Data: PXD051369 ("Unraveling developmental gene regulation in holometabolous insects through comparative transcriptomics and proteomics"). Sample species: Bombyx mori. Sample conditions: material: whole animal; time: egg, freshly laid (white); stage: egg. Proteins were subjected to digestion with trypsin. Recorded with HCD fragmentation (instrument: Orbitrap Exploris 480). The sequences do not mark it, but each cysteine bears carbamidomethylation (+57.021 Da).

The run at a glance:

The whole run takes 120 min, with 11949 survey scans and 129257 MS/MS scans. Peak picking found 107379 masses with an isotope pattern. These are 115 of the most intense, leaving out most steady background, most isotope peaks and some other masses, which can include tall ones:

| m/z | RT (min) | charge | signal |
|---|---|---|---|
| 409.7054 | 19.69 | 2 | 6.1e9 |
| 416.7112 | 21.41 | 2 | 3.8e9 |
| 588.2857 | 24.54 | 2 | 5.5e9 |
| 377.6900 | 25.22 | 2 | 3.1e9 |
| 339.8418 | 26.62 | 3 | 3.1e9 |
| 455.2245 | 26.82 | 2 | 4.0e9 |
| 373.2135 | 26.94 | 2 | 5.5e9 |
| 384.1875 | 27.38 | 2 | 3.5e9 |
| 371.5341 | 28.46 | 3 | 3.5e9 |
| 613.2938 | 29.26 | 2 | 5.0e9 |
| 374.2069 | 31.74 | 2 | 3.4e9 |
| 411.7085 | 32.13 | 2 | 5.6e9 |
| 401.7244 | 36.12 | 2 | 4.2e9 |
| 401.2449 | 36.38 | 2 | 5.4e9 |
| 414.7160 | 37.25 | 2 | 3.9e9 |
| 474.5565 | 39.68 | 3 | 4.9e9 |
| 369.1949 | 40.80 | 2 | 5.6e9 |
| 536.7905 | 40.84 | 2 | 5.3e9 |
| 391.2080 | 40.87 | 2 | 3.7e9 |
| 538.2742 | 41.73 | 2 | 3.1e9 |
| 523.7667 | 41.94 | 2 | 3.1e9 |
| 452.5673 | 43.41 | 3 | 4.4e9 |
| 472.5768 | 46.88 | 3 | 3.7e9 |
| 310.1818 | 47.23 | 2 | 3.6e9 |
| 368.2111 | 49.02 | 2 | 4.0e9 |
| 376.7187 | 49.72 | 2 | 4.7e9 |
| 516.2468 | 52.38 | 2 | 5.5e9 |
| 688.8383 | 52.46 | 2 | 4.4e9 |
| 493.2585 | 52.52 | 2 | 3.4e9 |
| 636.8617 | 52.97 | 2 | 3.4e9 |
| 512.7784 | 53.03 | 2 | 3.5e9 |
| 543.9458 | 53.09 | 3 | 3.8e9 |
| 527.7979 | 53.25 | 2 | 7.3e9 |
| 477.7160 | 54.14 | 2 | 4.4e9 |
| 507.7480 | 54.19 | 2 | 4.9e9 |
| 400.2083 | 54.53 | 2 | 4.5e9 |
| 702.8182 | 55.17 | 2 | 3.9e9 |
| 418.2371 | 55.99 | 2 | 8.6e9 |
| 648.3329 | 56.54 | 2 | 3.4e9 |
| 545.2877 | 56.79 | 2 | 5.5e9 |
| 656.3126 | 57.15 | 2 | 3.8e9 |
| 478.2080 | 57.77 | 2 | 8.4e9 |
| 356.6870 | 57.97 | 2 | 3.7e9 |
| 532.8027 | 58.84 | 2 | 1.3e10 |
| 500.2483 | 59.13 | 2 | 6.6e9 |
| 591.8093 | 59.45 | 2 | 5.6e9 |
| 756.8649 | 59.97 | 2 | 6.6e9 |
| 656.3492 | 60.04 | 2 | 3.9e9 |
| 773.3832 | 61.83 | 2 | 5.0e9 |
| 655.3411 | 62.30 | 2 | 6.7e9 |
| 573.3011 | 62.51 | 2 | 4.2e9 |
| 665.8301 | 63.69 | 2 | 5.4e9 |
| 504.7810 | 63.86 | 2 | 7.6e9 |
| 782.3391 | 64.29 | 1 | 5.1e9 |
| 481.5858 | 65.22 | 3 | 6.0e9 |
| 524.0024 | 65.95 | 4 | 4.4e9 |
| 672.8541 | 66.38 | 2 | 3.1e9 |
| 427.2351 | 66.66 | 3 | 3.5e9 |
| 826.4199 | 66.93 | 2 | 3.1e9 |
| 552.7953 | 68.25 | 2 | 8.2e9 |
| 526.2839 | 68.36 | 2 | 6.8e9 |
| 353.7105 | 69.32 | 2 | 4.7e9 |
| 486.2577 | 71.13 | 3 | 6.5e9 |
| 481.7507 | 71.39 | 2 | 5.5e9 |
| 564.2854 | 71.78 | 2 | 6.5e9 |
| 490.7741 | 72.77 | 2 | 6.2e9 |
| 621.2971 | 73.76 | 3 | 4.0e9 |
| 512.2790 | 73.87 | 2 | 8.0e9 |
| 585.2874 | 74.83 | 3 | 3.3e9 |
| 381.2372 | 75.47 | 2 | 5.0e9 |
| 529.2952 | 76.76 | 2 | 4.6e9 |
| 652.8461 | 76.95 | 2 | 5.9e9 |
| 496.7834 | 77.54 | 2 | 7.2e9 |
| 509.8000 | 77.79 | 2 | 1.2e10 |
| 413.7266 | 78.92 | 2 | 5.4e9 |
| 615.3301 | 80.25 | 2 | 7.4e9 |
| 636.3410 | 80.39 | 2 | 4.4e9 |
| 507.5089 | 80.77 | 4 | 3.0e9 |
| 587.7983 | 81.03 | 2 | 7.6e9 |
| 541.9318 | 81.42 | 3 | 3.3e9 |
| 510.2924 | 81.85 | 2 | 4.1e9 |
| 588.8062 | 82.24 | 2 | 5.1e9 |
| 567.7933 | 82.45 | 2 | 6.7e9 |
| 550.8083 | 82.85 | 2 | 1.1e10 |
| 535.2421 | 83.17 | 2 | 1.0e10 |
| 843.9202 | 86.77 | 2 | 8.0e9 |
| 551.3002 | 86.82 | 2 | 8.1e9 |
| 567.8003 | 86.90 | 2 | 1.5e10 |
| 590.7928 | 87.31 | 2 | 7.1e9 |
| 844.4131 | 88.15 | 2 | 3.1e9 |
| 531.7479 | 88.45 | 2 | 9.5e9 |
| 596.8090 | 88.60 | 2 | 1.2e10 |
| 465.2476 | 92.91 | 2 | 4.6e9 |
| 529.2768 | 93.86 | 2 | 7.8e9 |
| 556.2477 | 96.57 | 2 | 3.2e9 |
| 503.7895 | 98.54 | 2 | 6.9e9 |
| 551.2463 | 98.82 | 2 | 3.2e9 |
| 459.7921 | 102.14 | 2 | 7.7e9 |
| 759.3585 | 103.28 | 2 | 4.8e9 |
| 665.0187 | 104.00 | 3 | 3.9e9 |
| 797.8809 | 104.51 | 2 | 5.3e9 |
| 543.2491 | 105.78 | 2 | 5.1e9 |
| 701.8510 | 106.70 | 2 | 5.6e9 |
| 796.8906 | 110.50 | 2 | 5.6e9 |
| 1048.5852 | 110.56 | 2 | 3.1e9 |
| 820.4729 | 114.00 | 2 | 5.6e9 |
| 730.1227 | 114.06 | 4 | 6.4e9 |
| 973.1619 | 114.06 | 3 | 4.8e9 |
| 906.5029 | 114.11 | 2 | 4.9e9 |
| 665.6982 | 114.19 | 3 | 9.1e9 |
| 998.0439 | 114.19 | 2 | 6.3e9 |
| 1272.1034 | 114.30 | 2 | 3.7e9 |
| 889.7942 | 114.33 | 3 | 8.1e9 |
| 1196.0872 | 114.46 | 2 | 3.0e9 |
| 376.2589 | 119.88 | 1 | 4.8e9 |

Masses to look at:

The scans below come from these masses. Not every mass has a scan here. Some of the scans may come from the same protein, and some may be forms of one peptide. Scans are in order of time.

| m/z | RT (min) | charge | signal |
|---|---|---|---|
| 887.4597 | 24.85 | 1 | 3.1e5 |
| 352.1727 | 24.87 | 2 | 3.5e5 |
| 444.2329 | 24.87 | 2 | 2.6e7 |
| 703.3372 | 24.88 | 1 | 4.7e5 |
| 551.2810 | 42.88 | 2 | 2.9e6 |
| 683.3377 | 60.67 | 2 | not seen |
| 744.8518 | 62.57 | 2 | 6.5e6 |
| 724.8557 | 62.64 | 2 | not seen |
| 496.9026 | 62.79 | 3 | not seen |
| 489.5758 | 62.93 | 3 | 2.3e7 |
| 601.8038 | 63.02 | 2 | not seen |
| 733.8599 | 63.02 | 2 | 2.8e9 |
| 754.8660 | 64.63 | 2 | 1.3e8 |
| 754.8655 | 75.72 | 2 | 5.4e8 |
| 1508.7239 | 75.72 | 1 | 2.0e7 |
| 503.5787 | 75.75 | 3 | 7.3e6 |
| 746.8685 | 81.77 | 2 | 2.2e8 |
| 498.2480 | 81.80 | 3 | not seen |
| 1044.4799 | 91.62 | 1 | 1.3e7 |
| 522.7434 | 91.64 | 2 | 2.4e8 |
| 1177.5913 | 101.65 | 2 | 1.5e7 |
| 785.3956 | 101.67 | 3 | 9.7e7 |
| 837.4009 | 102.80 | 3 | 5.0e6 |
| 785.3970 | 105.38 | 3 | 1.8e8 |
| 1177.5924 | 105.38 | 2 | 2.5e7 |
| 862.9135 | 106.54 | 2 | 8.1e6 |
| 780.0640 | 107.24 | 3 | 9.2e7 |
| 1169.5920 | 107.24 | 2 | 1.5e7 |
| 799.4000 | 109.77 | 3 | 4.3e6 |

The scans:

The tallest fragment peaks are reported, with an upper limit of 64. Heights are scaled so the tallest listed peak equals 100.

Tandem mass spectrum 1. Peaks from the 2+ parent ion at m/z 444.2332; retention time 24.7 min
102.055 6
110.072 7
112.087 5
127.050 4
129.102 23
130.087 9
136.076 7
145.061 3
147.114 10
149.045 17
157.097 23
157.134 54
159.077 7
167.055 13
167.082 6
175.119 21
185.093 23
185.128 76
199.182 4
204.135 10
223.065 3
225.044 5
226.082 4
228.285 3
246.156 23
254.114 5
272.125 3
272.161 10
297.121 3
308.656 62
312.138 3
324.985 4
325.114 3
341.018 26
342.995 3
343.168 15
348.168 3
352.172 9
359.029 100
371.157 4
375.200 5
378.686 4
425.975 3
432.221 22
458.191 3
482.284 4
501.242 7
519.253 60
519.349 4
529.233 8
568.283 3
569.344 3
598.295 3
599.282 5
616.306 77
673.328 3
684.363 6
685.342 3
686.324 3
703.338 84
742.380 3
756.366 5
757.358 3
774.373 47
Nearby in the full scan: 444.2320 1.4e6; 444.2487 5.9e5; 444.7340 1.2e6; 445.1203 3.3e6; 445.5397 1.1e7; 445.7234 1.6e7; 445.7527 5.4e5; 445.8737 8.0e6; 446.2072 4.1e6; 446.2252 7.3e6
What each peak is:
m/z 102.055: Imm-E
m/z 112.087: Imm-R-NH3
m/z 127.050: internal SG-H2O
m/z 145.061: internal SG
m/z 157.097: internal SP-CO
m/z 157.134: a2
m/z 159.077: internal AS
m/z 167.082: internal SP-H2O
m/z 175.119: y1
m/z 185.093: internal SP
m/z 185.128: b2
m/z 246.156: y2
m/z 254.114: internal SPS-H2O
m/z 272.125: internal SPS
m/z 272.161: b3
m/z 308.656: y6++
m/z 343.168: y7-H2O++
m/z 352.172: y7++
m/z 371.157: internal PSGE
m/z 375.200: y3
m/z 378.686: y8-H2O++
m/z 432.221: y4
m/z 501.242: y5-H2O
m/z 519.253: y5
m/z 598.295: y6-H2O
m/z 599.282: y6-NH3
m/z 616.306: y6
m/z 703.338: y7
m/z 756.366: y8-H2O
m/z 774.373: y8
Candidate: IASPSGEAR, probability 99%

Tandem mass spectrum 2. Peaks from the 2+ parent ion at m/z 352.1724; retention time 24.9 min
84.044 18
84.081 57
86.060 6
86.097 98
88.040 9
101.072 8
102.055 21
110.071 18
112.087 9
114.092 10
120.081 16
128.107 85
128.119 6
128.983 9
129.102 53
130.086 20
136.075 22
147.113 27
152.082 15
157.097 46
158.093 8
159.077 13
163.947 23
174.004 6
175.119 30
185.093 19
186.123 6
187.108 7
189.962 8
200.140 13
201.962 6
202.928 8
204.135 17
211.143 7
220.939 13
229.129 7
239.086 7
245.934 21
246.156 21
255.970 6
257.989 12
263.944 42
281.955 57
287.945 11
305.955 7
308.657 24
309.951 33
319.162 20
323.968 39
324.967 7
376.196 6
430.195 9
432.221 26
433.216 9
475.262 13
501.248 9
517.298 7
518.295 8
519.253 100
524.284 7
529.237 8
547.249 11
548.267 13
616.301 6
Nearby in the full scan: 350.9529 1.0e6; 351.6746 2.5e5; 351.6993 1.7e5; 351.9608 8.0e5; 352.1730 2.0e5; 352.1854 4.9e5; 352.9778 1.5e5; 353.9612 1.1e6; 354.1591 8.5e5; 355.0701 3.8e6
Against scan 1, the neutral mass is about 184.12 Da lighter. The two peak together, so the shorter may have broken off the longer in the ion source. The peaks in common include that scan's y1, y2, y4, y5, y6 and y6++.
What each peak is:
m/z 84.044: Imm-E-H2O
m/z 102.055: Imm-E
m/z 112.087: Imm-R-NH3
m/z 157.097: a2
m/z 158.093: y1-NH3
m/z 175.119: y1
m/z 185.093: b2
m/z 229.129: y2-NH3
m/z 246.156: y2
m/z 308.657: y6++
m/z 432.221: y4
m/z 501.248: y5-H2O
m/z 519.253: y5
m/z 616.301: y6
Candidate: SPSGEAR, probability 98%

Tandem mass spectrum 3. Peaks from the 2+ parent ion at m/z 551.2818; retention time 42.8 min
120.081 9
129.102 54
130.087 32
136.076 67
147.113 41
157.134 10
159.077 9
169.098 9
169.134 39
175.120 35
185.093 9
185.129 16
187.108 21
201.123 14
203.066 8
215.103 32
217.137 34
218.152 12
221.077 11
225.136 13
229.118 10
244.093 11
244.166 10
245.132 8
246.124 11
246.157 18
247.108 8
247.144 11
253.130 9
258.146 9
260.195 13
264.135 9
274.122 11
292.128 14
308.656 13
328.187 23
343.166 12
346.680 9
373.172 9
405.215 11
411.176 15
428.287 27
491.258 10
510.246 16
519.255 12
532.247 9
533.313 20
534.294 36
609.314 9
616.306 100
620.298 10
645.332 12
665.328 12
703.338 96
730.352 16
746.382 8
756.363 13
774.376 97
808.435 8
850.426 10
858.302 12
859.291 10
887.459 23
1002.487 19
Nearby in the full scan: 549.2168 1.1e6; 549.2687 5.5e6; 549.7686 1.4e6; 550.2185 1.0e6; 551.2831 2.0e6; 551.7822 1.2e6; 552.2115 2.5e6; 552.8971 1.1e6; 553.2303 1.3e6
Against scan 1, this peptide measures about 214.10 Da heavier. Shared peaks include scan 1's y1, y2, y5, y6, y6++, y7 and y8.
What each peak is:
m/z 175.120: y1
m/z 187.108: a2
m/z 215.103: b2
m/z 246.157: y2
m/z 308.656: y6++
m/z 328.187: b3
m/z 343.166: y7-H2O++
m/z 519.255: y5
m/z 616.306: y6
m/z 703.338: y7
m/z 756.363: y8-H2O
m/z 774.376: y8
m/z 887.459: y9
m/z 1002.487: y10
Candidate: VDIASPSGEAR, probability 99%

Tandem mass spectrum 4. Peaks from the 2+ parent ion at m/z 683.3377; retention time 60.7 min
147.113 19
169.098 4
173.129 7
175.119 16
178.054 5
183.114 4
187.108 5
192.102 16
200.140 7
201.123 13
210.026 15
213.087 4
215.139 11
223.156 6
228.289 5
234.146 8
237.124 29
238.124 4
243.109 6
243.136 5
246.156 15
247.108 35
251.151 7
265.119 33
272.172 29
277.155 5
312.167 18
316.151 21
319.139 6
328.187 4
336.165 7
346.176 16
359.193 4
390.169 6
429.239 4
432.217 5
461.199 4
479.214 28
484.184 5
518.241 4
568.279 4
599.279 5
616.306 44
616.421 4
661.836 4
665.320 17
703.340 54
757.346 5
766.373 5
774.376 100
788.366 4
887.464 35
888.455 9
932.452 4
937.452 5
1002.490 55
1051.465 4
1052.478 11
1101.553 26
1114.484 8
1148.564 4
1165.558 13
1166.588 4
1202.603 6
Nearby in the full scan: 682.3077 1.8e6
Relative to scan 3, the neutral mass is about 264.11 Da heavier. The peaks in common include scan 3's y1, y2, y6, y7, y8, y9 and y10. Moved by the same mass: scan 3's b2 to 479.214 (b4 here).
What each peak is:
m/z 173.129: internal TV-CO
m/z 175.119: y1
m/z 183.114: internal TV-H2O
m/z 201.123: internal TV
m/z 237.124: a2
m/z 238.124: a2 M+1
m/z 246.156: y2
m/z 247.108: b2-H2O
m/z 265.119: b2
m/z 316.151: internal TVD
m/z 328.187: internal VDI
m/z 346.176: b3-H2O
m/z 432.217: y4
m/z 461.199: b4-H2O
m/z 479.214: b4
m/z 599.279: y6-NH3
m/z 616.306: y6
m/z 703.340: y7
m/z 757.346: y8-NH3
m/z 774.376: y8
m/z 887.464: y9
m/z 1002.490: y10
m/z 1101.553: y11
m/z 1202.603: y12
Candidate: YTVDIASPSGEAR, probability 99%

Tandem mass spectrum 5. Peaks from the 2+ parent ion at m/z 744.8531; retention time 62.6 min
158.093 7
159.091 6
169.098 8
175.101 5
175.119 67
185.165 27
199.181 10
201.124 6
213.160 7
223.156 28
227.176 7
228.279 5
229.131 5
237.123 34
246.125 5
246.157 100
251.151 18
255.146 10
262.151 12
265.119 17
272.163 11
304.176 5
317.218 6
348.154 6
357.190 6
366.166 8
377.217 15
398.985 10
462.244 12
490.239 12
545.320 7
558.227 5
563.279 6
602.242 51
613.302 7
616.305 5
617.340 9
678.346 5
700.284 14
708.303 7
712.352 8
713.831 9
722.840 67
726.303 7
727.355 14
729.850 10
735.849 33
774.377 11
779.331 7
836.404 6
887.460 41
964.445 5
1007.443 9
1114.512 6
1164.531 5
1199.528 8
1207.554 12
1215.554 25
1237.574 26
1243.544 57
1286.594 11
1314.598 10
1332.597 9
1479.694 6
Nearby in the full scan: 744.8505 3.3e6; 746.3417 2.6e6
Compared with scan 4, the neutral mass is about 123.03 Da heavier. Shared peaks include that scan's y1, y2, y6, y8 and y9. Shifted by that mass: scan 4's b4 to 602.242 (b5 here).
What each peak is:
m/z 158.093: y1-NH3
m/z 175.119: y1
m/z 201.124: internal TV
m/z 229.131: y2-NH3
m/z 237.123: a2
m/z 246.157: y2
m/z 265.119: b2
m/z 272.163: internal IAS
m/z 348.154: b3-H2O
m/z 357.190: y3-H2O
m/z 366.166: b3
m/z 602.242: b5
m/z 616.305: y6
m/z 735.849: precursor-H2O++
m/z 774.377: y8
m/z 887.460: y9
m/z 1007.443: y10-NH3
m/z 1114.512: b11
m/z 1207.554: y12-NH3
m/z 1215.554: a12
m/z 1243.544: b12
m/z 1286.594: a13
m/z 1314.598: b13
Candidate: TYTVDIASPSGEAR with a sodium ion in place of a proton (+21.982 Da); the site is not settled, probability 90%

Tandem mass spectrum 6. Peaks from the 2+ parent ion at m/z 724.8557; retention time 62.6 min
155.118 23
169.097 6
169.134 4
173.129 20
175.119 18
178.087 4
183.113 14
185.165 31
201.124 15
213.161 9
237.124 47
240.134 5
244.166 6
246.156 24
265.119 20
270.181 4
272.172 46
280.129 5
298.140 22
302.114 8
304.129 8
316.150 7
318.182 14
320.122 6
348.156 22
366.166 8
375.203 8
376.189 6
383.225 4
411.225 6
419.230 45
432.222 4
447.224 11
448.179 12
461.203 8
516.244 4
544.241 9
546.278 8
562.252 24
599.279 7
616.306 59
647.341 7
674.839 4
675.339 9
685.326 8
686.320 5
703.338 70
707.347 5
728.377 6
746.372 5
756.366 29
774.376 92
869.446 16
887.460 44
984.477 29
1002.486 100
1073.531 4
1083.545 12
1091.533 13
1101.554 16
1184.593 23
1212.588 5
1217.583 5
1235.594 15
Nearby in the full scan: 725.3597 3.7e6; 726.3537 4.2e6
Against scan 5, this peptide measures about 39.99 Da lighter. Recurring here: scan 5's b2, b3, y1, y2, y6, y8 and y9. Moved by the same mass: that scan's b5 to 562.252.
What each peak is:
m/z 173.129: internal TV-CO
m/z 175.119: y1
m/z 183.113: internal TV-H2O
m/z 201.124: internal TV
m/z 237.124: a2
m/z 246.156: y2
m/z 265.119: b2
m/z 280.129: internal TVD[Dehydrated]-H2O
m/z 298.140: internal TVD[Dehydrated]
m/z 348.156: b3-H2O
m/z 366.166: b3
m/z 375.203: y3
m/z 411.225: internal TVD[Dehydrated]I
m/z 432.222: y4
m/z 447.224: b4-H2O
m/z 461.203: internal YTVD[Dehydrated]
m/z 544.241: b5-H2O
m/z 562.252: b5
m/z 599.279: y6-NH3
m/z 616.306: y6
m/z 647.341: a6
m/z 675.339: b6
m/z 685.326: y7-H2O
m/z 703.338: y7
m/z 746.372: b7
m/z 756.366: y8-H2O
m/z 774.376: y8
m/z 869.446: y9-H2O
m/z 887.460: y9
m/z 984.477: y10
m/z 1083.545: y11
m/z 1184.593: y12
Candidate: TYTVD[Dehydrated]IASPSGEAR, probability 75%; TYT[Dehydrated]VDIASPSGEAR, probability 10%; something unlisted, probability 15%
Too few site-determining ions to place the modification firmly.

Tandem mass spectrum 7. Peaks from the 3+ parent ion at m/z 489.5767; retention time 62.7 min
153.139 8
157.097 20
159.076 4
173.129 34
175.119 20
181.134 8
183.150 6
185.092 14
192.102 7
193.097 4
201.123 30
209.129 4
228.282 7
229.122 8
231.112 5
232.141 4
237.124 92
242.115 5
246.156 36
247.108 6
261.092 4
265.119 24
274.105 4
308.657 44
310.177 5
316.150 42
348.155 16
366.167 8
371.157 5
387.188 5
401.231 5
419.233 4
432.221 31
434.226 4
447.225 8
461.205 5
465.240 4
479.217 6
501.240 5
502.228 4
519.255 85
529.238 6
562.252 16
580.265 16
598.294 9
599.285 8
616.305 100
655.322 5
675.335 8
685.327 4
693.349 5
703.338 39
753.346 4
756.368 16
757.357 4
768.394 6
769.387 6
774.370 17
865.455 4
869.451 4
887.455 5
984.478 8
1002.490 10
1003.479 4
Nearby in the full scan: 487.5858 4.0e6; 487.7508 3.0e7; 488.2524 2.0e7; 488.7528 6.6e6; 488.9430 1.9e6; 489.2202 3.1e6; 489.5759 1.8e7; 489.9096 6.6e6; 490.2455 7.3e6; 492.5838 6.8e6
Against scan 5, the neutral mass is about 21.98 Da lighter. Shared peaks include scan 5's b2, b3, y1, y2, y6, y8 and y9. Moved by the same mass: scan 5's b5 to 580.265.
What each peak is:
m/z 157.097: internal SP-CO
m/z 159.076: internal AS
m/z 173.129: internal TV-CO
m/z 175.119: y1
m/z 185.092: internal SP
m/z 201.123: internal TV
m/z 237.124: a2
m/z 242.115: internal PSG
m/z 246.156: y2
m/z 247.108: b2-H2O
m/z 265.119: b2
m/z 274.105: internal SGE
m/z 308.657: y6++
m/z 316.150: internal TVD
m/z 348.155: b3-H2O
m/z 366.167: b3
m/z 371.157: internal PSGE
m/z 387.188: internal DIAS
m/z 432.221: y4
m/z 447.225: b4-H2O
m/z 465.240: b4
m/z 479.217: internal YTVD
m/z 501.240: y5-H2O
m/z 502.228: y5-NH3
m/z 519.255: y5
m/z 562.252: b5-H2O
m/z 580.265: b5
m/z 598.294: y6-H2O
m/z 599.285: y6-NH3
m/z 616.305: y6
m/z 675.335: b6-H2O
m/z 685.327: y7-H2O
m/z 693.349: b6
m/z 703.338: y7
m/z 756.368: y8-H2O
m/z 757.357: y8-NH3
m/z 774.370: y8
m/z 869.451: y9-H2O
m/z 887.455: y9
m/z 984.478: y10-H2O
m/z 1002.490: y10
Candidate: TYTVDIASPSGEAR, probability 99%

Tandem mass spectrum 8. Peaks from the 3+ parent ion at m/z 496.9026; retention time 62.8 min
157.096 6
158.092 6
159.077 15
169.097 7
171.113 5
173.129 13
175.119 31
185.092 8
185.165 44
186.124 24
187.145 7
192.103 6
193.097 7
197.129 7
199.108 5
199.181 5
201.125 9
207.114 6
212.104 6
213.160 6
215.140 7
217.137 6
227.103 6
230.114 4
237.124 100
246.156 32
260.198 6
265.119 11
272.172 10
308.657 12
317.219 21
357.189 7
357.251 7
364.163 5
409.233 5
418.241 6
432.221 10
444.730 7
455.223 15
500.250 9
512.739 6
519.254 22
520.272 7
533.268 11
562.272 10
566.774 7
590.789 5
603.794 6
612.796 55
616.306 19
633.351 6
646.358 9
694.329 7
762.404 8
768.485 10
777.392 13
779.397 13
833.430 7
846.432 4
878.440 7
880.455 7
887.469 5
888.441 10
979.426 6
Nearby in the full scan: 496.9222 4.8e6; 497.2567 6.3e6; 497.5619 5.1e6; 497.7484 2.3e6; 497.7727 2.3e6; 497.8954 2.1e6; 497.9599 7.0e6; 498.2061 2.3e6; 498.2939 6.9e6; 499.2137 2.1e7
The same neutral mass as scan 5, at another charge and at about the same time. Recurring here: that scan's b2, y1, y2 and y6.
What each peak is:
m/z 157.096: internal SP-CO
m/z 158.092: y1-NH3
m/z 159.077: internal AS
m/z 173.129: internal TV-CO
m/z 175.119: y1
m/z 185.092: internal SP
m/z 201.125: internal TV
m/z 237.124: a2
m/z 246.156: y2
m/z 265.119: b2
m/z 308.657: y6++
m/z 357.189: y3-H2O
m/z 432.221: y4
m/z 512.739: y10++
m/z 519.254: y5
m/z 562.272: y11++
m/z 603.794: y12-H2O++
m/z 612.796: y12++
m/z 616.306: y6
m/z 694.329: y13++
Candidate: TYTVDIASPSGEAR with a sodium ion in place of a proton (+21.982 Da) (unlocalised), probability 90%

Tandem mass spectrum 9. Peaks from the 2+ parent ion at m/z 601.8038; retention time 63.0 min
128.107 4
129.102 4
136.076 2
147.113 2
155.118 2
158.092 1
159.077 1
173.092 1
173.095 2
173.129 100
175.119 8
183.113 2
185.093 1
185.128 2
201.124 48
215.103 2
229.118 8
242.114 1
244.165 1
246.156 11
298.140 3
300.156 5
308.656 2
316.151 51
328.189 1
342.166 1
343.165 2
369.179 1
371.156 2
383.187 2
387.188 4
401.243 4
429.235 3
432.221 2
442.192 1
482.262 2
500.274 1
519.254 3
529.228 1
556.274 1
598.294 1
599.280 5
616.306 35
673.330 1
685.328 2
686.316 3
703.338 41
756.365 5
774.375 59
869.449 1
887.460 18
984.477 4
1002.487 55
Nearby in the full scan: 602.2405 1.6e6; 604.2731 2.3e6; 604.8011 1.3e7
Compared with scan 3, this peptide measures about 101.04 Da heavier. The peaks in common include that scan's y2, y5, y6, y6++, y7, y8, y9 and y10. Shifted by that mass: that scan's b2 to 316.151 (b3 here), b3 to 429.235 (b4 here).
What each peak is:
m/z 158.092: y1-NH3
m/z 159.077: internal AS
m/z 173.129: a2
m/z 175.119: y1
m/z 183.113: b2-H2O
m/z 185.093: internal SP
m/z 185.128: internal IA
m/z 201.124: b2
m/z 215.103: internal VD
m/z 229.118: internal DI
m/z 242.114: internal PSG
m/z 246.156: y2
m/z 298.140: b3-H2O
m/z 300.156: internal DIA
m/z 308.656: y6++
m/z 316.151: b3
m/z 328.189: internal VDI
m/z 343.165: y7-H2O++
m/z 371.156: internal PSGE
m/z 387.188: internal DIAS
m/z 401.243: a4
m/z 429.235: b4
m/z 432.221: y4
m/z 442.192: internal PSGEA
m/z 482.262: b5-H2O
m/z 500.274: b5
m/z 519.254: y5
m/z 598.294: y6-H2O
m/z 599.280: y6-NH3
m/z 616.306: y6
m/z 685.328: y7-H2O
m/z 686.316: y7-NH3
m/z 703.338: y7
m/z 756.365: y8-H2O
m/z 774.375: y8
m/z 869.449: y9-H2O
m/z 887.460: y9
m/z 984.477: y10-H2O
m/z 1002.487: y10
Candidate: TVDIASPSGEAR, probability 99%

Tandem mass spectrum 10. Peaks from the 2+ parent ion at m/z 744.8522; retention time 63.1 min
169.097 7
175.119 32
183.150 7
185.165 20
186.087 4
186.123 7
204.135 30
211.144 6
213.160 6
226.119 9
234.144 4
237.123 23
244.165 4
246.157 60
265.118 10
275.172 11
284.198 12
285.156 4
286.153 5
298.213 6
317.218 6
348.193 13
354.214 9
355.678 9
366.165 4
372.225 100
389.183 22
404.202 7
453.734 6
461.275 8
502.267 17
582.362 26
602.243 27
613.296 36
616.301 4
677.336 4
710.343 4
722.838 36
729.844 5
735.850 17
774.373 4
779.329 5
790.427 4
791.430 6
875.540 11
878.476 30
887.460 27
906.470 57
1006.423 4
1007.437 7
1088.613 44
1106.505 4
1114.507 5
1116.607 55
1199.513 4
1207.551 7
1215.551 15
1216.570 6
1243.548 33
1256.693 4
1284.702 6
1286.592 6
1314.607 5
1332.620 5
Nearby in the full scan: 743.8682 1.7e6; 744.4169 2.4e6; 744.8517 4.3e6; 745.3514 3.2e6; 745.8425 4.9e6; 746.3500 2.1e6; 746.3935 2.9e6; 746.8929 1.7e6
Same precursor as scan 5. Recurring here: scan 5's b5, b11, b12, y1, y2, y6, y8 and y9.
What each peak is:
m/z 175.119: y1
m/z 237.123: a2
m/z 246.157: y2
m/z 265.118: b2
m/z 366.165: b3
m/z 602.243: b5
m/z 616.301: y6
m/z 735.850: precursor-H2O++
m/z 774.373: y8
m/z 887.460: y9
m/z 1007.437: y10-NH3
m/z 1106.505: y11-NH3
m/z 1114.507: b11
m/z 1207.551: y12-NH3
m/z 1215.551: a12
m/z 1243.548: b12
Candidate: TYTVDIASPSGEAR with a sodium ion in place of a proton (+21.982 Da) (unlocalised), probability 90%

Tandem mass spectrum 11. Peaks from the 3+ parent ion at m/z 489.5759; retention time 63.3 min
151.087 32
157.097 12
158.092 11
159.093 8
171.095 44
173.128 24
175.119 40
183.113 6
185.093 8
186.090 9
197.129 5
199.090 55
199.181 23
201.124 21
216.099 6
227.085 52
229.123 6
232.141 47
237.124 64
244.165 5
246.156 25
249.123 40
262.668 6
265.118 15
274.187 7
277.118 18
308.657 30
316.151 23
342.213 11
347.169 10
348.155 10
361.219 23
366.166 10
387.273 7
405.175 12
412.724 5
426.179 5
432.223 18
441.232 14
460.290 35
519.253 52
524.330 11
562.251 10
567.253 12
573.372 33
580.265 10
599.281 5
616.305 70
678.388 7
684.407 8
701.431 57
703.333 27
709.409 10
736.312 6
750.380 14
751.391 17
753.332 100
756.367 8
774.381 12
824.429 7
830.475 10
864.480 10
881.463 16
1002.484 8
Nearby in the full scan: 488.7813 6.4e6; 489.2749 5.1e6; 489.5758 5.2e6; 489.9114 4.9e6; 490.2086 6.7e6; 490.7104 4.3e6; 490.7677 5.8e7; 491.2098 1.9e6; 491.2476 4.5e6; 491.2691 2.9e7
Same precursor as scan 7. The peaks in common include scan 7's y2, y4, y5, y6, y6++, y7, y8 and y10.
What each peak is:
m/z 158.092: y1-NH3
m/z 175.119: y1
m/z 237.124: a2
m/z 246.156: y2
m/z 265.118: b2
m/z 308.657: y6++
m/z 316.151: internal TVD
m/z 348.155: b3-H2O
m/z 366.166: b3
m/z 432.223: y4
m/z 519.253: y5
m/z 562.251: b5-H2O
m/z 580.265: b5
m/z 599.281: y6-NH3
m/z 616.305: y6
m/z 703.333: y7
m/z 756.367: y8-H2O
m/z 774.381: y8
m/z 1002.484: y10
Candidate: TYTVDIASPSGEAR, probability 99%

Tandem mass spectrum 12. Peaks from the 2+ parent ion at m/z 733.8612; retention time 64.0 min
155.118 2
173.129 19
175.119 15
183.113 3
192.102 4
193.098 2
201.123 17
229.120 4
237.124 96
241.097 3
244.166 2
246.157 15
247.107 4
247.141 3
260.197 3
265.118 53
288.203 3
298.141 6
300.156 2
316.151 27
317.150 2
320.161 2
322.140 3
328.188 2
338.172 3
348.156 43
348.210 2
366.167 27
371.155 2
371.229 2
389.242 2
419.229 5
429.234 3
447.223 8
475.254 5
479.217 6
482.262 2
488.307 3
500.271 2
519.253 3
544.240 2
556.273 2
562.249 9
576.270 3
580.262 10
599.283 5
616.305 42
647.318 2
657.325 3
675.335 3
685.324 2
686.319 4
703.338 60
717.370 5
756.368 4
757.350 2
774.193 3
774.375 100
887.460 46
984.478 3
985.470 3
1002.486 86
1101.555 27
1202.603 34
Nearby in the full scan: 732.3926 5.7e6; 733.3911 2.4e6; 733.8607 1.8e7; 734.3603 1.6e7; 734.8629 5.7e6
The same neutral mass as scan 7, in a different charge state. Shared peaks include that scan's y1, y2, y5, y6, y7, y8, y9 and y10.
What each peak is:
m/z 173.129: internal TV-CO
m/z 175.119: y1
m/z 183.113: internal TV-H2O
m/z 201.123: internal TV
m/z 229.120: internal DI
m/z 237.124: a2
m/z 246.157: y2
m/z 247.107: b2-H2O
m/z 265.118: b2
m/z 298.141: internal TVD-H2O
m/z 300.156: internal DIA
m/z 316.151: internal TVD
m/z 328.188: internal VDI
m/z 338.172: a3
m/z 348.156: b3-H2O
m/z 366.167: b3
m/z 371.155: internal PSGE
m/z 429.234: internal TVDI
m/z 447.223: b4-H2O
m/z 479.217: internal YTVD
m/z 519.253: y5
m/z 562.249: b5-H2O
m/z 580.262: b5
m/z 599.283: y6-NH3
m/z 616.305: y6
m/z 675.335: b6-H2O
m/z 685.324: y7-H2O
m/z 703.338: y7
m/z 756.368: y8-H2O
m/z 757.350: y8-NH3
m/z 774.375: y8
m/z 887.460: y9
m/z 984.478: y10-H2O
m/z 1002.486: y10
m/z 1101.555: y11
m/z 1202.603: y12
Candidate: TYTVDIASPSGEAR, probability 99%

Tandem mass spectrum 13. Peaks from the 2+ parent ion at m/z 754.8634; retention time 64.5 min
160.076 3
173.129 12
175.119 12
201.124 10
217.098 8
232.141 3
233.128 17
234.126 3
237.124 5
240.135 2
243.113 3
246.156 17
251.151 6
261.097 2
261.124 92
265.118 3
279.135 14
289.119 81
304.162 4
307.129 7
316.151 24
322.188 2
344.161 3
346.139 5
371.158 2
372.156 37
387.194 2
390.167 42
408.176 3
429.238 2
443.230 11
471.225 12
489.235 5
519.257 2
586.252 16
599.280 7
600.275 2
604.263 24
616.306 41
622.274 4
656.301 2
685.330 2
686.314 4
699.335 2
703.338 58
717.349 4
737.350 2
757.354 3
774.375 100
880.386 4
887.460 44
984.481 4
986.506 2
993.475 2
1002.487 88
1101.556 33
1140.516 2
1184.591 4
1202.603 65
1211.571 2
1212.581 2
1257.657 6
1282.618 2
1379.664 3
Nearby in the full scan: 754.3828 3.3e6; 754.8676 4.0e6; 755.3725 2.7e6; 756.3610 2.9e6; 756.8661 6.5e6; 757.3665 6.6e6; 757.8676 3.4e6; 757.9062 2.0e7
Relative to scan 7, this peptide measures about 42.00 Da heavier. The peaks in common include that scan's y1, y2, y5, y6, y7, y8, y9 and y10. Moved by the same mass: that scan's b2 to 307.129, b3 to 408.176, b5 to 622.274.
What each peak is:
m/z 173.129: internal TV-CO
m/z 175.119: y1
m/z 201.124: internal TV
m/z 237.124: internal YT-CO
m/z 246.156: y2
m/z 265.118: internal YT
m/z 279.135: a2
m/z 289.119: b2-H2O
m/z 307.129: b2
m/z 316.151: internal TVD
m/z 371.158: internal PSGE
m/z 390.167: b3-H2O
m/z 408.176: b3
m/z 429.238: internal TVDI
m/z 489.235: b4-H2O
m/z 519.257: y5
m/z 599.280: y6-NH3
m/z 604.263: b5-H2O
m/z 616.306: y6
m/z 622.274: b5
m/z 685.330: y7-H2O
m/z 686.314: y7-NH3
m/z 703.338: y7
m/z 717.349: b6-H2O
m/z 757.354: y8-NH3
m/z 774.375: y8
m/z 887.460: y9
m/z 984.481: y10-H2O
m/z 1002.487: y10
m/z 1101.556: y11
m/z 1184.591: y12-H2O
m/z 1202.603: y12
Candidate: [Acetyl]-TYTVDIASPSGEAR, probability 85%; something unlisted, probability 15%

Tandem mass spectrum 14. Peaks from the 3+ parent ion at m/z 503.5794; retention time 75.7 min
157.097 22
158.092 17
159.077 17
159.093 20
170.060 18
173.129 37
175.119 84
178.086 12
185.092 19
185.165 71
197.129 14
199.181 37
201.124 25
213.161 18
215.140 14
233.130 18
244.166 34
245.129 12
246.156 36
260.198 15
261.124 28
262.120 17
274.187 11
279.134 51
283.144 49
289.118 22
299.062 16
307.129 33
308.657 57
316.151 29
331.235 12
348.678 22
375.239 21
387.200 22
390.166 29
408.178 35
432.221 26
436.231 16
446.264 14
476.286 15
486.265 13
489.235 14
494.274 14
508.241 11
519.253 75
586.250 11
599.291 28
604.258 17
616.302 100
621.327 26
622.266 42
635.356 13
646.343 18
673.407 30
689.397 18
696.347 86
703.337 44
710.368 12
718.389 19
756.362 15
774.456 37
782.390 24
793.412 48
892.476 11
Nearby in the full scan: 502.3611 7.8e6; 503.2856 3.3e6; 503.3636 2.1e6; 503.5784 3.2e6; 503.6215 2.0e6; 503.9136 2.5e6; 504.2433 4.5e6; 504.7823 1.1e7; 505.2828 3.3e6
The same neutral mass as scan 13, in a different charge state, but 11 min later. The peaks in common include that scan's b2, b3, b5, y1, y2, y5, y6 and y7.
What each peak is:
m/z 158.092: y1-NH3
m/z 175.119: y1
m/z 246.156: y2
m/z 279.134: a2
m/z 289.118: b2-H2O
m/z 307.129: b2
m/z 308.657: y6++
m/z 316.151: internal TVD
m/z 390.166: b3-H2O
m/z 408.178: b3
m/z 432.221: y4
m/z 489.235: b4-H2O
m/z 519.253: y5
m/z 604.258: b5-H2O
m/z 616.302: y6
m/z 622.266: b5
m/z 703.337: y7
m/z 756.362: y8-H2O
Candidate: [Acetyl]-TYTVDIASPSGEAR, probability 90%

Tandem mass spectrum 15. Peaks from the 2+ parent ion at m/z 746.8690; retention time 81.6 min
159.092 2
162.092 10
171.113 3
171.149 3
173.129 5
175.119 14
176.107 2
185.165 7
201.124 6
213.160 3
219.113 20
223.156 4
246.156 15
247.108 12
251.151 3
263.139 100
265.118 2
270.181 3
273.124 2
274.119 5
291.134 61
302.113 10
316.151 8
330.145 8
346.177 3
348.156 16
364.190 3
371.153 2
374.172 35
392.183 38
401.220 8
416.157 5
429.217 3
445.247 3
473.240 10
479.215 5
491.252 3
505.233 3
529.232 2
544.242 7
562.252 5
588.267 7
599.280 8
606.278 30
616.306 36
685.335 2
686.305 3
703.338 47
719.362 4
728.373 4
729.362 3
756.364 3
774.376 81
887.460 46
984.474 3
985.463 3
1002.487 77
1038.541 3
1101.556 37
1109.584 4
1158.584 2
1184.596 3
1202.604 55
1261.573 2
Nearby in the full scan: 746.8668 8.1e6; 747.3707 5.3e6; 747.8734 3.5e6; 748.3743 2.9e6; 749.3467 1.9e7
Compared with scan 7, the neutral mass is about 26.02 Da heavier. Shared peaks include that scan's y1, y2, y6, y7, y8, y9 and y10. Shifted by that mass: that scan's b2 to 291.134, b3 to 392.183, b4 to 491.252, b5 to 606.278, b6 to 719.362.
What each peak is:
m/z 173.129: internal TV-CO
m/z 175.119: y1
m/z 201.124: internal TV
m/z 246.156: y2
m/z 247.108: internal YT-H2O
m/z 263.139: a2
m/z 265.118: internal YT
m/z 273.124: b2-H2O
m/z 291.134: b2
m/z 316.151: internal TVD
m/z 364.190: a3
m/z 374.172: b3-H2O
m/z 392.183: b3
m/z 473.240: b4-H2O
m/z 479.215: internal YTVD
m/z 491.252: b4
m/z 588.267: b5-H2O
m/z 599.280: y6-NH3
m/z 606.278: b5
m/z 616.306: y6
m/z 686.305: y7-NH3
m/z 703.338: y7
m/z 719.362: b6
m/z 756.364: y8-H2O
m/z 774.376: y8
m/z 887.460: y9
m/z 984.474: y10-H2O
m/z 985.463: y10-NH3
m/z 1002.487: y10
m/z 1101.556: y11
m/z 1184.596: y12-H2O
m/z 1202.604: y12
Candidate: [Delta:H(2)C(2)]-TYTVDIASPSGEAR, probability 70%; something unlisted, probability 30%

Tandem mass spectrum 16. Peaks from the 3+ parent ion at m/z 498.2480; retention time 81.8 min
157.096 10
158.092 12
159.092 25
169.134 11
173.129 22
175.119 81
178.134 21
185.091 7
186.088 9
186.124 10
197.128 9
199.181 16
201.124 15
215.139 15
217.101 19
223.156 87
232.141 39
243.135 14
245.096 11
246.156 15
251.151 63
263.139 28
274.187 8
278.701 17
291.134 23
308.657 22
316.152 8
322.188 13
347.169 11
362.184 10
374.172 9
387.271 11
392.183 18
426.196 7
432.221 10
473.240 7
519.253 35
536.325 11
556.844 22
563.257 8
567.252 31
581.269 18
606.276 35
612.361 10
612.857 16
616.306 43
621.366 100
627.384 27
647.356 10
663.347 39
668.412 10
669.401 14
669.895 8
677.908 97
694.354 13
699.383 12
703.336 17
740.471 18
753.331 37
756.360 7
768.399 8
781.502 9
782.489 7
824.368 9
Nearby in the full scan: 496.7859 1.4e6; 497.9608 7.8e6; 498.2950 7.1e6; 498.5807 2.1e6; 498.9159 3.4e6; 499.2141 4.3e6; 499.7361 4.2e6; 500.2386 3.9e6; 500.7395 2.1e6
Relative to scan 7, this peptide measures about 26.01 Da heavier. Recurring here: that scan's y1, y2, y4, y5, y6, y6++ and y7. Moved by the same mass: scan 7's b2 to 291.134, b3 to 392.183, b5 to 606.276.
What each peak is:
m/z 158.092: y1-NH3
m/z 175.119: y1
m/z 246.156: y2
m/z 263.139: a2
m/z 291.134: b2
m/z 308.657: y6++
m/z 316.152: internal TVD
m/z 374.172: b3-H2O
m/z 392.183: b3
m/z 432.221: y4
m/z 473.240: b4-H2O
m/z 519.253: y5
m/z 606.276: b5
m/z 616.306: y6
m/z 703.336: y7
m/z 756.360: y8-H2O
Candidate: [Delta:H(2)C(2)]-TYTVDIASPSGEAR, probability 90%

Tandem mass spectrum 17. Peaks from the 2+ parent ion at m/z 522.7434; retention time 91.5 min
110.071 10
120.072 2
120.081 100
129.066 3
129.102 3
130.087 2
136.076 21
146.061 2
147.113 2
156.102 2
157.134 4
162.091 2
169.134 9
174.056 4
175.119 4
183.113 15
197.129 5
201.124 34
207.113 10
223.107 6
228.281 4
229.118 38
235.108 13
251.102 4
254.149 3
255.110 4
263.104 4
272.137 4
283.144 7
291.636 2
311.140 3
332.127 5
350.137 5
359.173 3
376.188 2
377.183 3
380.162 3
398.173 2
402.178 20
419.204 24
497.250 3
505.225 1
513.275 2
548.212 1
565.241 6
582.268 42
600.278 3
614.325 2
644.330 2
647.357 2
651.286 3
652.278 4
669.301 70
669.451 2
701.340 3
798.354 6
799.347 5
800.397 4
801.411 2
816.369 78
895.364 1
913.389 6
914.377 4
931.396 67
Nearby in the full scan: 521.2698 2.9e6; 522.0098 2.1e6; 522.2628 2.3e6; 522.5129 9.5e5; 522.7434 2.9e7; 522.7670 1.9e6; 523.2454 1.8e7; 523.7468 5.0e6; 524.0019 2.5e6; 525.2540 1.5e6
What each peak is:
m/z 120.081: Imm-F
m/z 136.076: Imm-Y
m/z 175.119: y1
m/z 201.124: a2
m/z 207.113: internal FS-CO
m/z 223.107: internal SY-CO
m/z 229.118: b2
m/z 235.108: internal FS
m/z 251.102: internal SY
m/z 255.110: y2-NH3
m/z 263.104: internal DF
m/z 272.137: y2
m/z 283.144: internal YF-CO
m/z 291.636: y4++
m/z 311.140: internal YF
m/z 332.127: internal DFS-H2O
m/z 350.137: internal DFS
m/z 376.188: b3
m/z 380.162: internal FSY-H2O
m/z 398.173: internal FSY
m/z 402.178: y3-NH3
m/z 419.204: y3
m/z 565.241: y4-NH3
m/z 582.268: y4
m/z 651.286: y5-H2O
m/z 652.278: y5-NH3
m/z 669.301: y5
m/z 798.354: y6-H2O
m/z 799.347: y6-NH3
m/z 816.369: y6
m/z 913.389: y7-H2O
m/z 914.377: y7-NH3
m/z 931.396: y7
Candidate: IDFSYFD[Dehydrated]R, probability 90%

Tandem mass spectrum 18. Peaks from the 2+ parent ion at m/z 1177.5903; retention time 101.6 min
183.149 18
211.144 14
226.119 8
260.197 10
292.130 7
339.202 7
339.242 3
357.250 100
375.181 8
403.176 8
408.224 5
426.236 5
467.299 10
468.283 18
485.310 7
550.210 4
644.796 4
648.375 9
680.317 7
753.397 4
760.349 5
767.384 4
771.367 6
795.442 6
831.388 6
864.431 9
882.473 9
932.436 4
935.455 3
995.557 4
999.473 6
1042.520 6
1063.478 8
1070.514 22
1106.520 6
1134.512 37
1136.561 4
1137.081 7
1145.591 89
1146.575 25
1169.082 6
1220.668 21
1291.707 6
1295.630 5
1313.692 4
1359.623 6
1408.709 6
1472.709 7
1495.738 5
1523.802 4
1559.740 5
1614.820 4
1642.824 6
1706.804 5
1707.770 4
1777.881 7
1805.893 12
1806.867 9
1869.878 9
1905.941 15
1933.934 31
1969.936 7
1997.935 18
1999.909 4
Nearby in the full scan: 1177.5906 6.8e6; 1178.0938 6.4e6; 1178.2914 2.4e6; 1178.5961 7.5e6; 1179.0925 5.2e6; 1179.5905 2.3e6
What each peak is:
m/z 183.149: internal PI-CO
m/z 211.144: internal PI
m/z 226.119: internal QP
m/z 260.197: y2
m/z 292.130: internal YQ
m/z 339.202: internal QPL
m/z 339.242: y3-H2O
m/z 357.250: y3
m/z 375.181: a3
m/z 403.176: b3
m/z 426.236: internal PGALS
m/z 467.299: y4-H2O
m/z 468.283: y4-NH3
m/z 485.310: y4
m/z 550.210: b4
m/z 644.796: b12++
m/z 648.375: y5
m/z 680.317: b13++
m/z 753.397: y14-H2O++
m/z 760.349: b6
m/z 767.384: b7-CH4SO
m/z 771.367: b15-H2O++
m/z 795.442: y6
m/z 831.388: b7
m/z 882.473: y7
m/z 932.436: b8
m/z 995.557: y8
m/z 999.473: b18++
m/z 1063.478: b9
m/z 1070.514: b10-CH4SO
m/z 1106.520: a10
m/z 1134.512: b10
m/z 1145.591: precursor-CH4SO++
m/z 1169.082: precursor-NH3++
m/z 1220.668: y11
m/z 1291.707: y12
m/z 1295.630: b13-CH4SO
m/z 1359.623: b13
m/z 1408.709: b14-CH4SO
m/z 1472.709: b14
m/z 1495.738: b15-CH4SO
m/z 1523.802: y14
m/z 1559.740: b15
m/z 1706.804: b16
m/z 1869.878: b17
m/z 1933.934: b18-CH4SO
m/z 1969.936: a18
m/z 1997.935: b18
Candidate: MRDM[Oxidation]PIATMAPGALSFYQPLK, probability 85%; M[Oxidation]RDMPIATMAPGALSFYQPLK, probability 10%
Too few site-determining ions to place the modification firmly.

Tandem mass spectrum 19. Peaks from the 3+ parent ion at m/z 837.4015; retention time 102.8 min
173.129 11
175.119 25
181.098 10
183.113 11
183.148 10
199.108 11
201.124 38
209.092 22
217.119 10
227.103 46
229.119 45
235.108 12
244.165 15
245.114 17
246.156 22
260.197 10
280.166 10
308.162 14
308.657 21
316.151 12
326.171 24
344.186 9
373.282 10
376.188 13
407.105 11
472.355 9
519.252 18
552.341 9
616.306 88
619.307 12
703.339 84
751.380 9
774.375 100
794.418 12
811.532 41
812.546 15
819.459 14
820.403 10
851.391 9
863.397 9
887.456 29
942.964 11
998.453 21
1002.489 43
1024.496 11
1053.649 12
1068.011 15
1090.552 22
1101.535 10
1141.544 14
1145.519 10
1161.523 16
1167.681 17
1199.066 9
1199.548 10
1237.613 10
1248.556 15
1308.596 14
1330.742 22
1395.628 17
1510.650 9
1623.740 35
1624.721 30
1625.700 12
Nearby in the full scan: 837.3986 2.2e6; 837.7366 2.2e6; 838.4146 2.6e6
Relative to scan 7, the neutral mass is about 1043.47 Da heavier. Recurring here: that scan's y2, y5, y6, y6++, y7, y8, y9 and y10. Moved by the same mass: that scan's b2 to 1308.596 (b10 here), b5 to 1623.740 (b13 here).
What each peak is:
m/z 175.119: y1
m/z 201.124: a2
m/z 229.119: b2
m/z 235.108: internal FS
m/z 246.156: y2
m/z 308.657: y6++
m/z 316.151: internal TVD
m/z 376.188: b3
m/z 519.252: y5
m/z 616.306: y6
m/z 703.339: y7
m/z 774.375: y8
m/z 887.456: y9
m/z 942.964: y17++
m/z 1002.489: y10
m/z 1024.496: y18++
m/z 1068.011: y19++
m/z 1141.544: y20++
m/z 1145.519: b9
m/z 1199.066: y21++
m/z 1308.596: b10
m/z 1623.740: b13
Candidate: IDFSYFDRTYTVDIASPSGEAR, probability 99%

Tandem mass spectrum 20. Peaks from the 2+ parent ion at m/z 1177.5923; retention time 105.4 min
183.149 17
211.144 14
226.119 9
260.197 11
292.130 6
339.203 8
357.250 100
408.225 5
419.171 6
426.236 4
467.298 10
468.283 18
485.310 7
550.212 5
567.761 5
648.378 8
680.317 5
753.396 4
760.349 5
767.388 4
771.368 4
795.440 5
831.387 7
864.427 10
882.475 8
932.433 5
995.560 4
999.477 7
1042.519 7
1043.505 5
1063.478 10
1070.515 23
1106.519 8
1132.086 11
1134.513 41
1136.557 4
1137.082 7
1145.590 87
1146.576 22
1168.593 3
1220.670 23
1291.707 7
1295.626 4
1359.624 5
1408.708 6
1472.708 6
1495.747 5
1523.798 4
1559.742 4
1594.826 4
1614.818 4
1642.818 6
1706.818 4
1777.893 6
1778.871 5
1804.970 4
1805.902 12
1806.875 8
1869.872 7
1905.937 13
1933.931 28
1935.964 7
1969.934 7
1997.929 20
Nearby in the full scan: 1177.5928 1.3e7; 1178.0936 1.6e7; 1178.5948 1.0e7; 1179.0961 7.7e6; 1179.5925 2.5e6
Same precursor as scan 18, but 4 min later. A modification may sit on another residue here, which would move the fragments between the two sites. The peaks in common include that scan's y4, y5, y6, y7, y8, y11, y12 and y14.
What each peak is:
m/z 183.149: internal PI-CO
m/z 211.144: internal PI
m/z 226.119: internal QP
m/z 260.197: y2
m/z 292.130: internal YQ
m/z 339.203: internal QPL
m/z 357.250: y3
m/z 419.171: b3
m/z 426.236: internal PGALS
m/z 467.298: y4-H2O
m/z 468.283: y4-NH3
m/z 485.310: y4
m/z 550.212: b4
m/z 567.761: b10++
m/z 648.378: y5
m/z 680.317: b13++
m/z 753.396: y14-H2O++
m/z 760.349: b6
m/z 767.388: b7-CH4SO
m/z 771.368: b15-H2O++
m/z 795.440: y6
m/z 831.387: b7
m/z 882.475: y7
m/z 932.433: b8
m/z 995.560: y8
m/z 999.477: b18++
m/z 1063.478: b9
m/z 1070.515: b10-CH4SO
m/z 1106.519: a10
m/z 1134.513: b10
m/z 1145.590: precursor-CH4SO++
m/z 1168.593: precursor-H2O++
m/z 1220.670: y11
m/z 1291.707: y12
m/z 1295.626: b13-CH4SO
m/z 1359.624: b13
m/z 1408.708: b14-CH4SO
m/z 1472.708: b14
m/z 1495.747: b15-CH4SO
m/z 1523.798: y14
m/z 1559.742: b15
m/z 1594.826: y15
m/z 1642.818: b16-CH4SO
m/z 1706.818: b16
m/z 1804.970: y17
m/z 1869.872: b17
m/z 1933.931: b18-CH4SO
m/z 1969.934: a18
m/z 1997.929: b18
Candidate: M[Oxidation]RDMPIATMAPGALSFYQPLK, probability 95%; MRDM[Oxidation]PIATMAPGALSFYQPLK, probability 5%
Too few site-determining ions to place the modification firmly.

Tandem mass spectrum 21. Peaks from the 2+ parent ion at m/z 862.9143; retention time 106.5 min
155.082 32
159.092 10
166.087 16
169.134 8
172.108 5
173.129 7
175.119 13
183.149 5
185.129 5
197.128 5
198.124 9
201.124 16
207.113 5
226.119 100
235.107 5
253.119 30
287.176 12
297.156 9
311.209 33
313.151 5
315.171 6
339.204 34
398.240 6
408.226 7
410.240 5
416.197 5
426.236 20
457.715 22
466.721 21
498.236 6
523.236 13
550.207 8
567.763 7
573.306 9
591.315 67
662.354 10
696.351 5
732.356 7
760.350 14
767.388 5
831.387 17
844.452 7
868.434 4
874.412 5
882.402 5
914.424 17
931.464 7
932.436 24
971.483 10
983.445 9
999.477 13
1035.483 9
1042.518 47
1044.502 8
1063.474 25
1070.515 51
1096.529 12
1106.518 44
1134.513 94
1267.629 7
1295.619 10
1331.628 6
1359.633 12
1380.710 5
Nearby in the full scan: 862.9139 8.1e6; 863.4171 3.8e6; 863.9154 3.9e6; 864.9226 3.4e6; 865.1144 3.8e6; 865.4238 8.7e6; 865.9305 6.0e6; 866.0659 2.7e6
Relative to scan 18, this peptide measures about 629.35 Da lighter. Recurring here: that scan's b4, b6, b7, b8, b9, b10 and b13. Shifted by that mass: scan 18's y6 to 166.087 (y1 here), y7 to 253.119 (y2 here), y11 to 591.315 (y6 here), y12 to 662.354 (y7 here).
What each peak is:
m/z 166.087: y1
m/z 226.119: internal APG
m/z 235.107: y2-H2O
m/z 253.119: y2
m/z 297.156: internal APGA
m/z 339.204: internal PGAL
m/z 426.236: internal PGALS
m/z 457.715: b8-H2O++
m/z 466.721: b8++
m/z 523.236: b9-H2O++
m/z 550.207: b4
m/z 567.763: b10++
m/z 573.306: y6-H2O
m/z 591.315: y6
m/z 662.354: y7
m/z 696.351: b6-CH4SO
m/z 732.356: a6
m/z 760.350: b6
m/z 767.388: b7-CH4SO
m/z 831.387: b7
m/z 868.434: b8-CH4SO
m/z 914.424: b8-H2O
m/z 932.436: b8
m/z 999.477: b9-CH4SO
m/z 1035.483: a9
m/z 1063.474: b9
m/z 1070.515: b10-CH4SO
m/z 1106.518: a10
m/z 1134.513: b10
m/z 1295.619: b13-CH4SO
m/z 1331.628: a13
m/z 1359.633: b13
Candidate: MRDM[Oxidation]PIATMAPGALSF, probability 50%; M[Oxidation]RDMPIATMAPGALSF, probability 45%
Too few site-determining ions to place the modification firmly.

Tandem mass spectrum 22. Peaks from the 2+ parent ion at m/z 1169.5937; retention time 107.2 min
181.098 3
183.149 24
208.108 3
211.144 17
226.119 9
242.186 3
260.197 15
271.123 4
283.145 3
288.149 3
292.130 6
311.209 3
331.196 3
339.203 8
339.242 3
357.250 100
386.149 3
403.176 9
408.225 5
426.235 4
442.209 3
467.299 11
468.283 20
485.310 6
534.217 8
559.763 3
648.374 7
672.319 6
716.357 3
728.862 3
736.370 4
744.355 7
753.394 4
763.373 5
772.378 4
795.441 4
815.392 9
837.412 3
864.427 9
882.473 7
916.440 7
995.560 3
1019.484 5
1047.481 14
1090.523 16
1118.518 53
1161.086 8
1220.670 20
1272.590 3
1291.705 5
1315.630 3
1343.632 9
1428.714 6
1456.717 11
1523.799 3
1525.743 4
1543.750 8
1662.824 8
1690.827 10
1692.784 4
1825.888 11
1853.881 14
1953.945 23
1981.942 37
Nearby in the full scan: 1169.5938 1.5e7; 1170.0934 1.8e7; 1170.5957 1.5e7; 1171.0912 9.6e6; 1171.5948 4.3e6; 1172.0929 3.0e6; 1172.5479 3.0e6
Against scan 18, this peptide measures about 15.99 Da lighter. Recurring here: scan 18's y4, y5, y6, y7, y8, y11, y12 and y14. Shifted by that mass: that scan's b4 to 534.217, b6 to 744.355, b7 to 815.392, b8 to 916.440, b9 to 1047.481.
What each peak is:
m/z 183.149: internal PI-CO
m/z 211.144: internal PI
m/z 226.119: internal QP
m/z 242.186: y2-H2O
m/z 260.197: y2
m/z 271.123: b2-NH3
m/z 288.149: b2
m/z 292.130: internal YQ
m/z 339.203: internal QPL
m/z 339.242: y3-H2O
m/z 357.250: y3
m/z 386.149: b3-NH3
m/z 403.176: b3
m/z 426.235: internal PGALS
m/z 467.299: y4-H2O
m/z 468.283: y4-NH3
m/z 485.310: y4
m/z 534.217: b4
m/z 559.763: b10++
m/z 648.374: y5
m/z 672.319: b13++
m/z 716.357: a6
m/z 728.862: b14++
m/z 744.355: b6
m/z 753.394: y14-H2O++
m/z 763.373: b15-H2O++
m/z 772.378: b15++
m/z 795.441: y6
m/z 815.392: b7
m/z 882.473: y7
m/z 916.440: b8
m/z 995.560: y8
m/z 1019.484: a9
m/z 1047.481: b9
m/z 1090.523: a10
m/z 1118.518: b10
m/z 1161.086: precursor-NH3++
m/z 1220.670: y11
m/z 1272.590: b12
m/z 1291.705: y12
m/z 1315.630: a13
m/z 1343.632: b13
m/z 1428.714: a14
m/z 1456.717: b14
m/z 1523.799: y14
m/z 1525.743: b15-H2O
m/z 1543.750: b15
m/z 1662.824: a16
m/z 1690.827: b16
m/z 1825.888: a17
m/z 1853.881: b17
m/z 1953.945: a18
m/z 1981.942: b18
Candidate: MRDMPIATMAPGALSFYQPLK, probability 99%

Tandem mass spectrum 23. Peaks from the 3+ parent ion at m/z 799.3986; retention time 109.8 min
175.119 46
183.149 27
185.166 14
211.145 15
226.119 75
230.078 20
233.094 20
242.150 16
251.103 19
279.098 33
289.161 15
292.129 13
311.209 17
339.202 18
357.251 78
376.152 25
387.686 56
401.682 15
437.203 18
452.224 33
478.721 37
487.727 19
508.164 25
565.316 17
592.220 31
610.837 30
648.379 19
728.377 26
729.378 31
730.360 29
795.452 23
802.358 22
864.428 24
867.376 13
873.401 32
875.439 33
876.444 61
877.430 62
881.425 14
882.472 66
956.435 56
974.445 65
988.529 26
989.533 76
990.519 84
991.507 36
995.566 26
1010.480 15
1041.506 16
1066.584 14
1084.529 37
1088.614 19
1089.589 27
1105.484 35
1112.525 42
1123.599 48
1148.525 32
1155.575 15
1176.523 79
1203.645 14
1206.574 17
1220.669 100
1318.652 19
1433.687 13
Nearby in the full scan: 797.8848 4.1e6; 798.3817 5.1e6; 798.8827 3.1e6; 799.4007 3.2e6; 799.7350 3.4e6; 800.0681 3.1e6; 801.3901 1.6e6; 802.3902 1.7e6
What each peak is:
m/z 226.119: internal APG
m/z 242.150: internal GAL
m/z 339.202: internal QPL
m/z 357.251: y3
m/z 401.682: b6++
m/z 437.203: b7++
m/z 478.721: b8-H2O++
m/z 487.727: b8++
m/z 592.220: b4
m/z 610.837: y11++
m/z 648.379: y5
m/z 795.452: y6
m/z 802.358: b6
m/z 873.401: b7
m/z 882.472: y7
m/z 956.435: b17++
m/z 974.445: b8
m/z 995.566: y8
m/z 1066.584: y9
m/z 1105.484: b9
m/z 1112.525: b10-CH4SO
m/z 1123.599: y10
m/z 1148.525: a10
m/z 1176.523: b10
m/z 1203.645: y11-NH3
m/z 1220.669: y11
Candidate: [Acetyl]-MRDM[Oxidation]PIATMAPGALSFYQPLK, probability 45%; [Acetyl]-M[Oxidation]RDMPIATMAPGALSFYQPLK, probability 40%; something unlisted, probability 15%
Too few site-determining ions to place the modification firmly.

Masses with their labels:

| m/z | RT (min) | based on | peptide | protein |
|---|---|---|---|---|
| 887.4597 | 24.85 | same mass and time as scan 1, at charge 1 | IASPSGEAR | VG |
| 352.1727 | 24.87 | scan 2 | SPSGEAR | VG |
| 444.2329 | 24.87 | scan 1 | IASPSGEAR | VG |
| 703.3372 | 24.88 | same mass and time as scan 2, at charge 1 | SPSGEAR | VG |
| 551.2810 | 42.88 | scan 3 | VDIASPSGEAR | VG |
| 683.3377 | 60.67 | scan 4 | YTVDIASPSGEAR | VG |
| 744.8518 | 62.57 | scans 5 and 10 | TYTVDIASPSGEAR plus a sodium ion in place of a proton (+21.982 Da), site not determined | VG |
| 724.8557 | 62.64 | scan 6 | TYTVD[Dehydrated]IASPSGEAR (site uncertain) | VG |
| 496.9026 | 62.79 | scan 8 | TYTVDIASPSGEAR plus a sodium ion in place of a proton (+21.982 Da), site not determined | VG |
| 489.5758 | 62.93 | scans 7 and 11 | TYTVDIASPSGEAR | VG |
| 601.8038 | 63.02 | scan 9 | TVDIASPSGEAR | VG |
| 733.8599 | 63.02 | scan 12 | TYTVDIASPSGEAR | VG |
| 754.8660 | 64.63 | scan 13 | [Acetyl]-TYTVDIASPSGEAR | VG |
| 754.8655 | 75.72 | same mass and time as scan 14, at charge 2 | [Acetyl]-TYTVDIASPSGEAR | VG |
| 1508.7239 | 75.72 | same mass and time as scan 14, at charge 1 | [Acetyl]-TYTVDIASPSGEAR | VG |
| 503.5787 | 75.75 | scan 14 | [Acetyl]-TYTVDIASPSGEAR | VG |
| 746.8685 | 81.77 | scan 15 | [Delta:H(2)C(2)]-TYTVDIASPSGEAR (uncertain) | VG, if the peptide is right |
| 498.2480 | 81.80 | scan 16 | [Delta:H(2)C(2)]-TYTVDIASPSGEAR | VG |
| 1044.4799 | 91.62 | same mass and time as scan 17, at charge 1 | IDFSYFD[Dehydrated]R | VG |
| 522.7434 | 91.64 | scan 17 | IDFSYFD[Dehydrated]R | VG |
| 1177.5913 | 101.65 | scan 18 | MRDM[Oxidation]PIATMAPGALSFYQPLK (site uncertain) | VG |
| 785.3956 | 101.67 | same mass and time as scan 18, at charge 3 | MRDM[Oxidation]PIATMAPGALSFYQPLK (site uncertain) | VG |
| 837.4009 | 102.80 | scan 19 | IDFSYFDRTYTVDIASPSGEAR | VG |
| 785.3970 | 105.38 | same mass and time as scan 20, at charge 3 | M[Oxidation]RDMPIATMAPGALSFYQPLK (site uncertain) | VG |
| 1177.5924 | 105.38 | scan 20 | M[Oxidation]RDMPIATMAPGALSFYQPLK (site uncertain) | VG |
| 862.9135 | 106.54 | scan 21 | MRDM[Oxidation]PIATMAPGALSF (site uncertain) | VG |
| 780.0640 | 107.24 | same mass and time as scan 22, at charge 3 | MRDMPIATMAPGALSFYQPLK | VG |
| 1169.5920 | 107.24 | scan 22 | MRDMPIATMAPGALSFYQPLK | VG |
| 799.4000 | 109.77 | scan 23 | [Acetyl]-MRDM[Oxidation]PIATMAPGALSFYQPLK (site uncertain) | VG |

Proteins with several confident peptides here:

- Scans 1, 2, 3, 4, 5, 6, 7, 8, 9, 10, 11, 12, 13, 14, 16, 17, 18, 19, 20, 21, 22 and 23: 10 peptides of Vitellogenin (VG, Q27309). These scans cover residues 1391-1433 of its 1782 residues. Scan 15 may belong here too.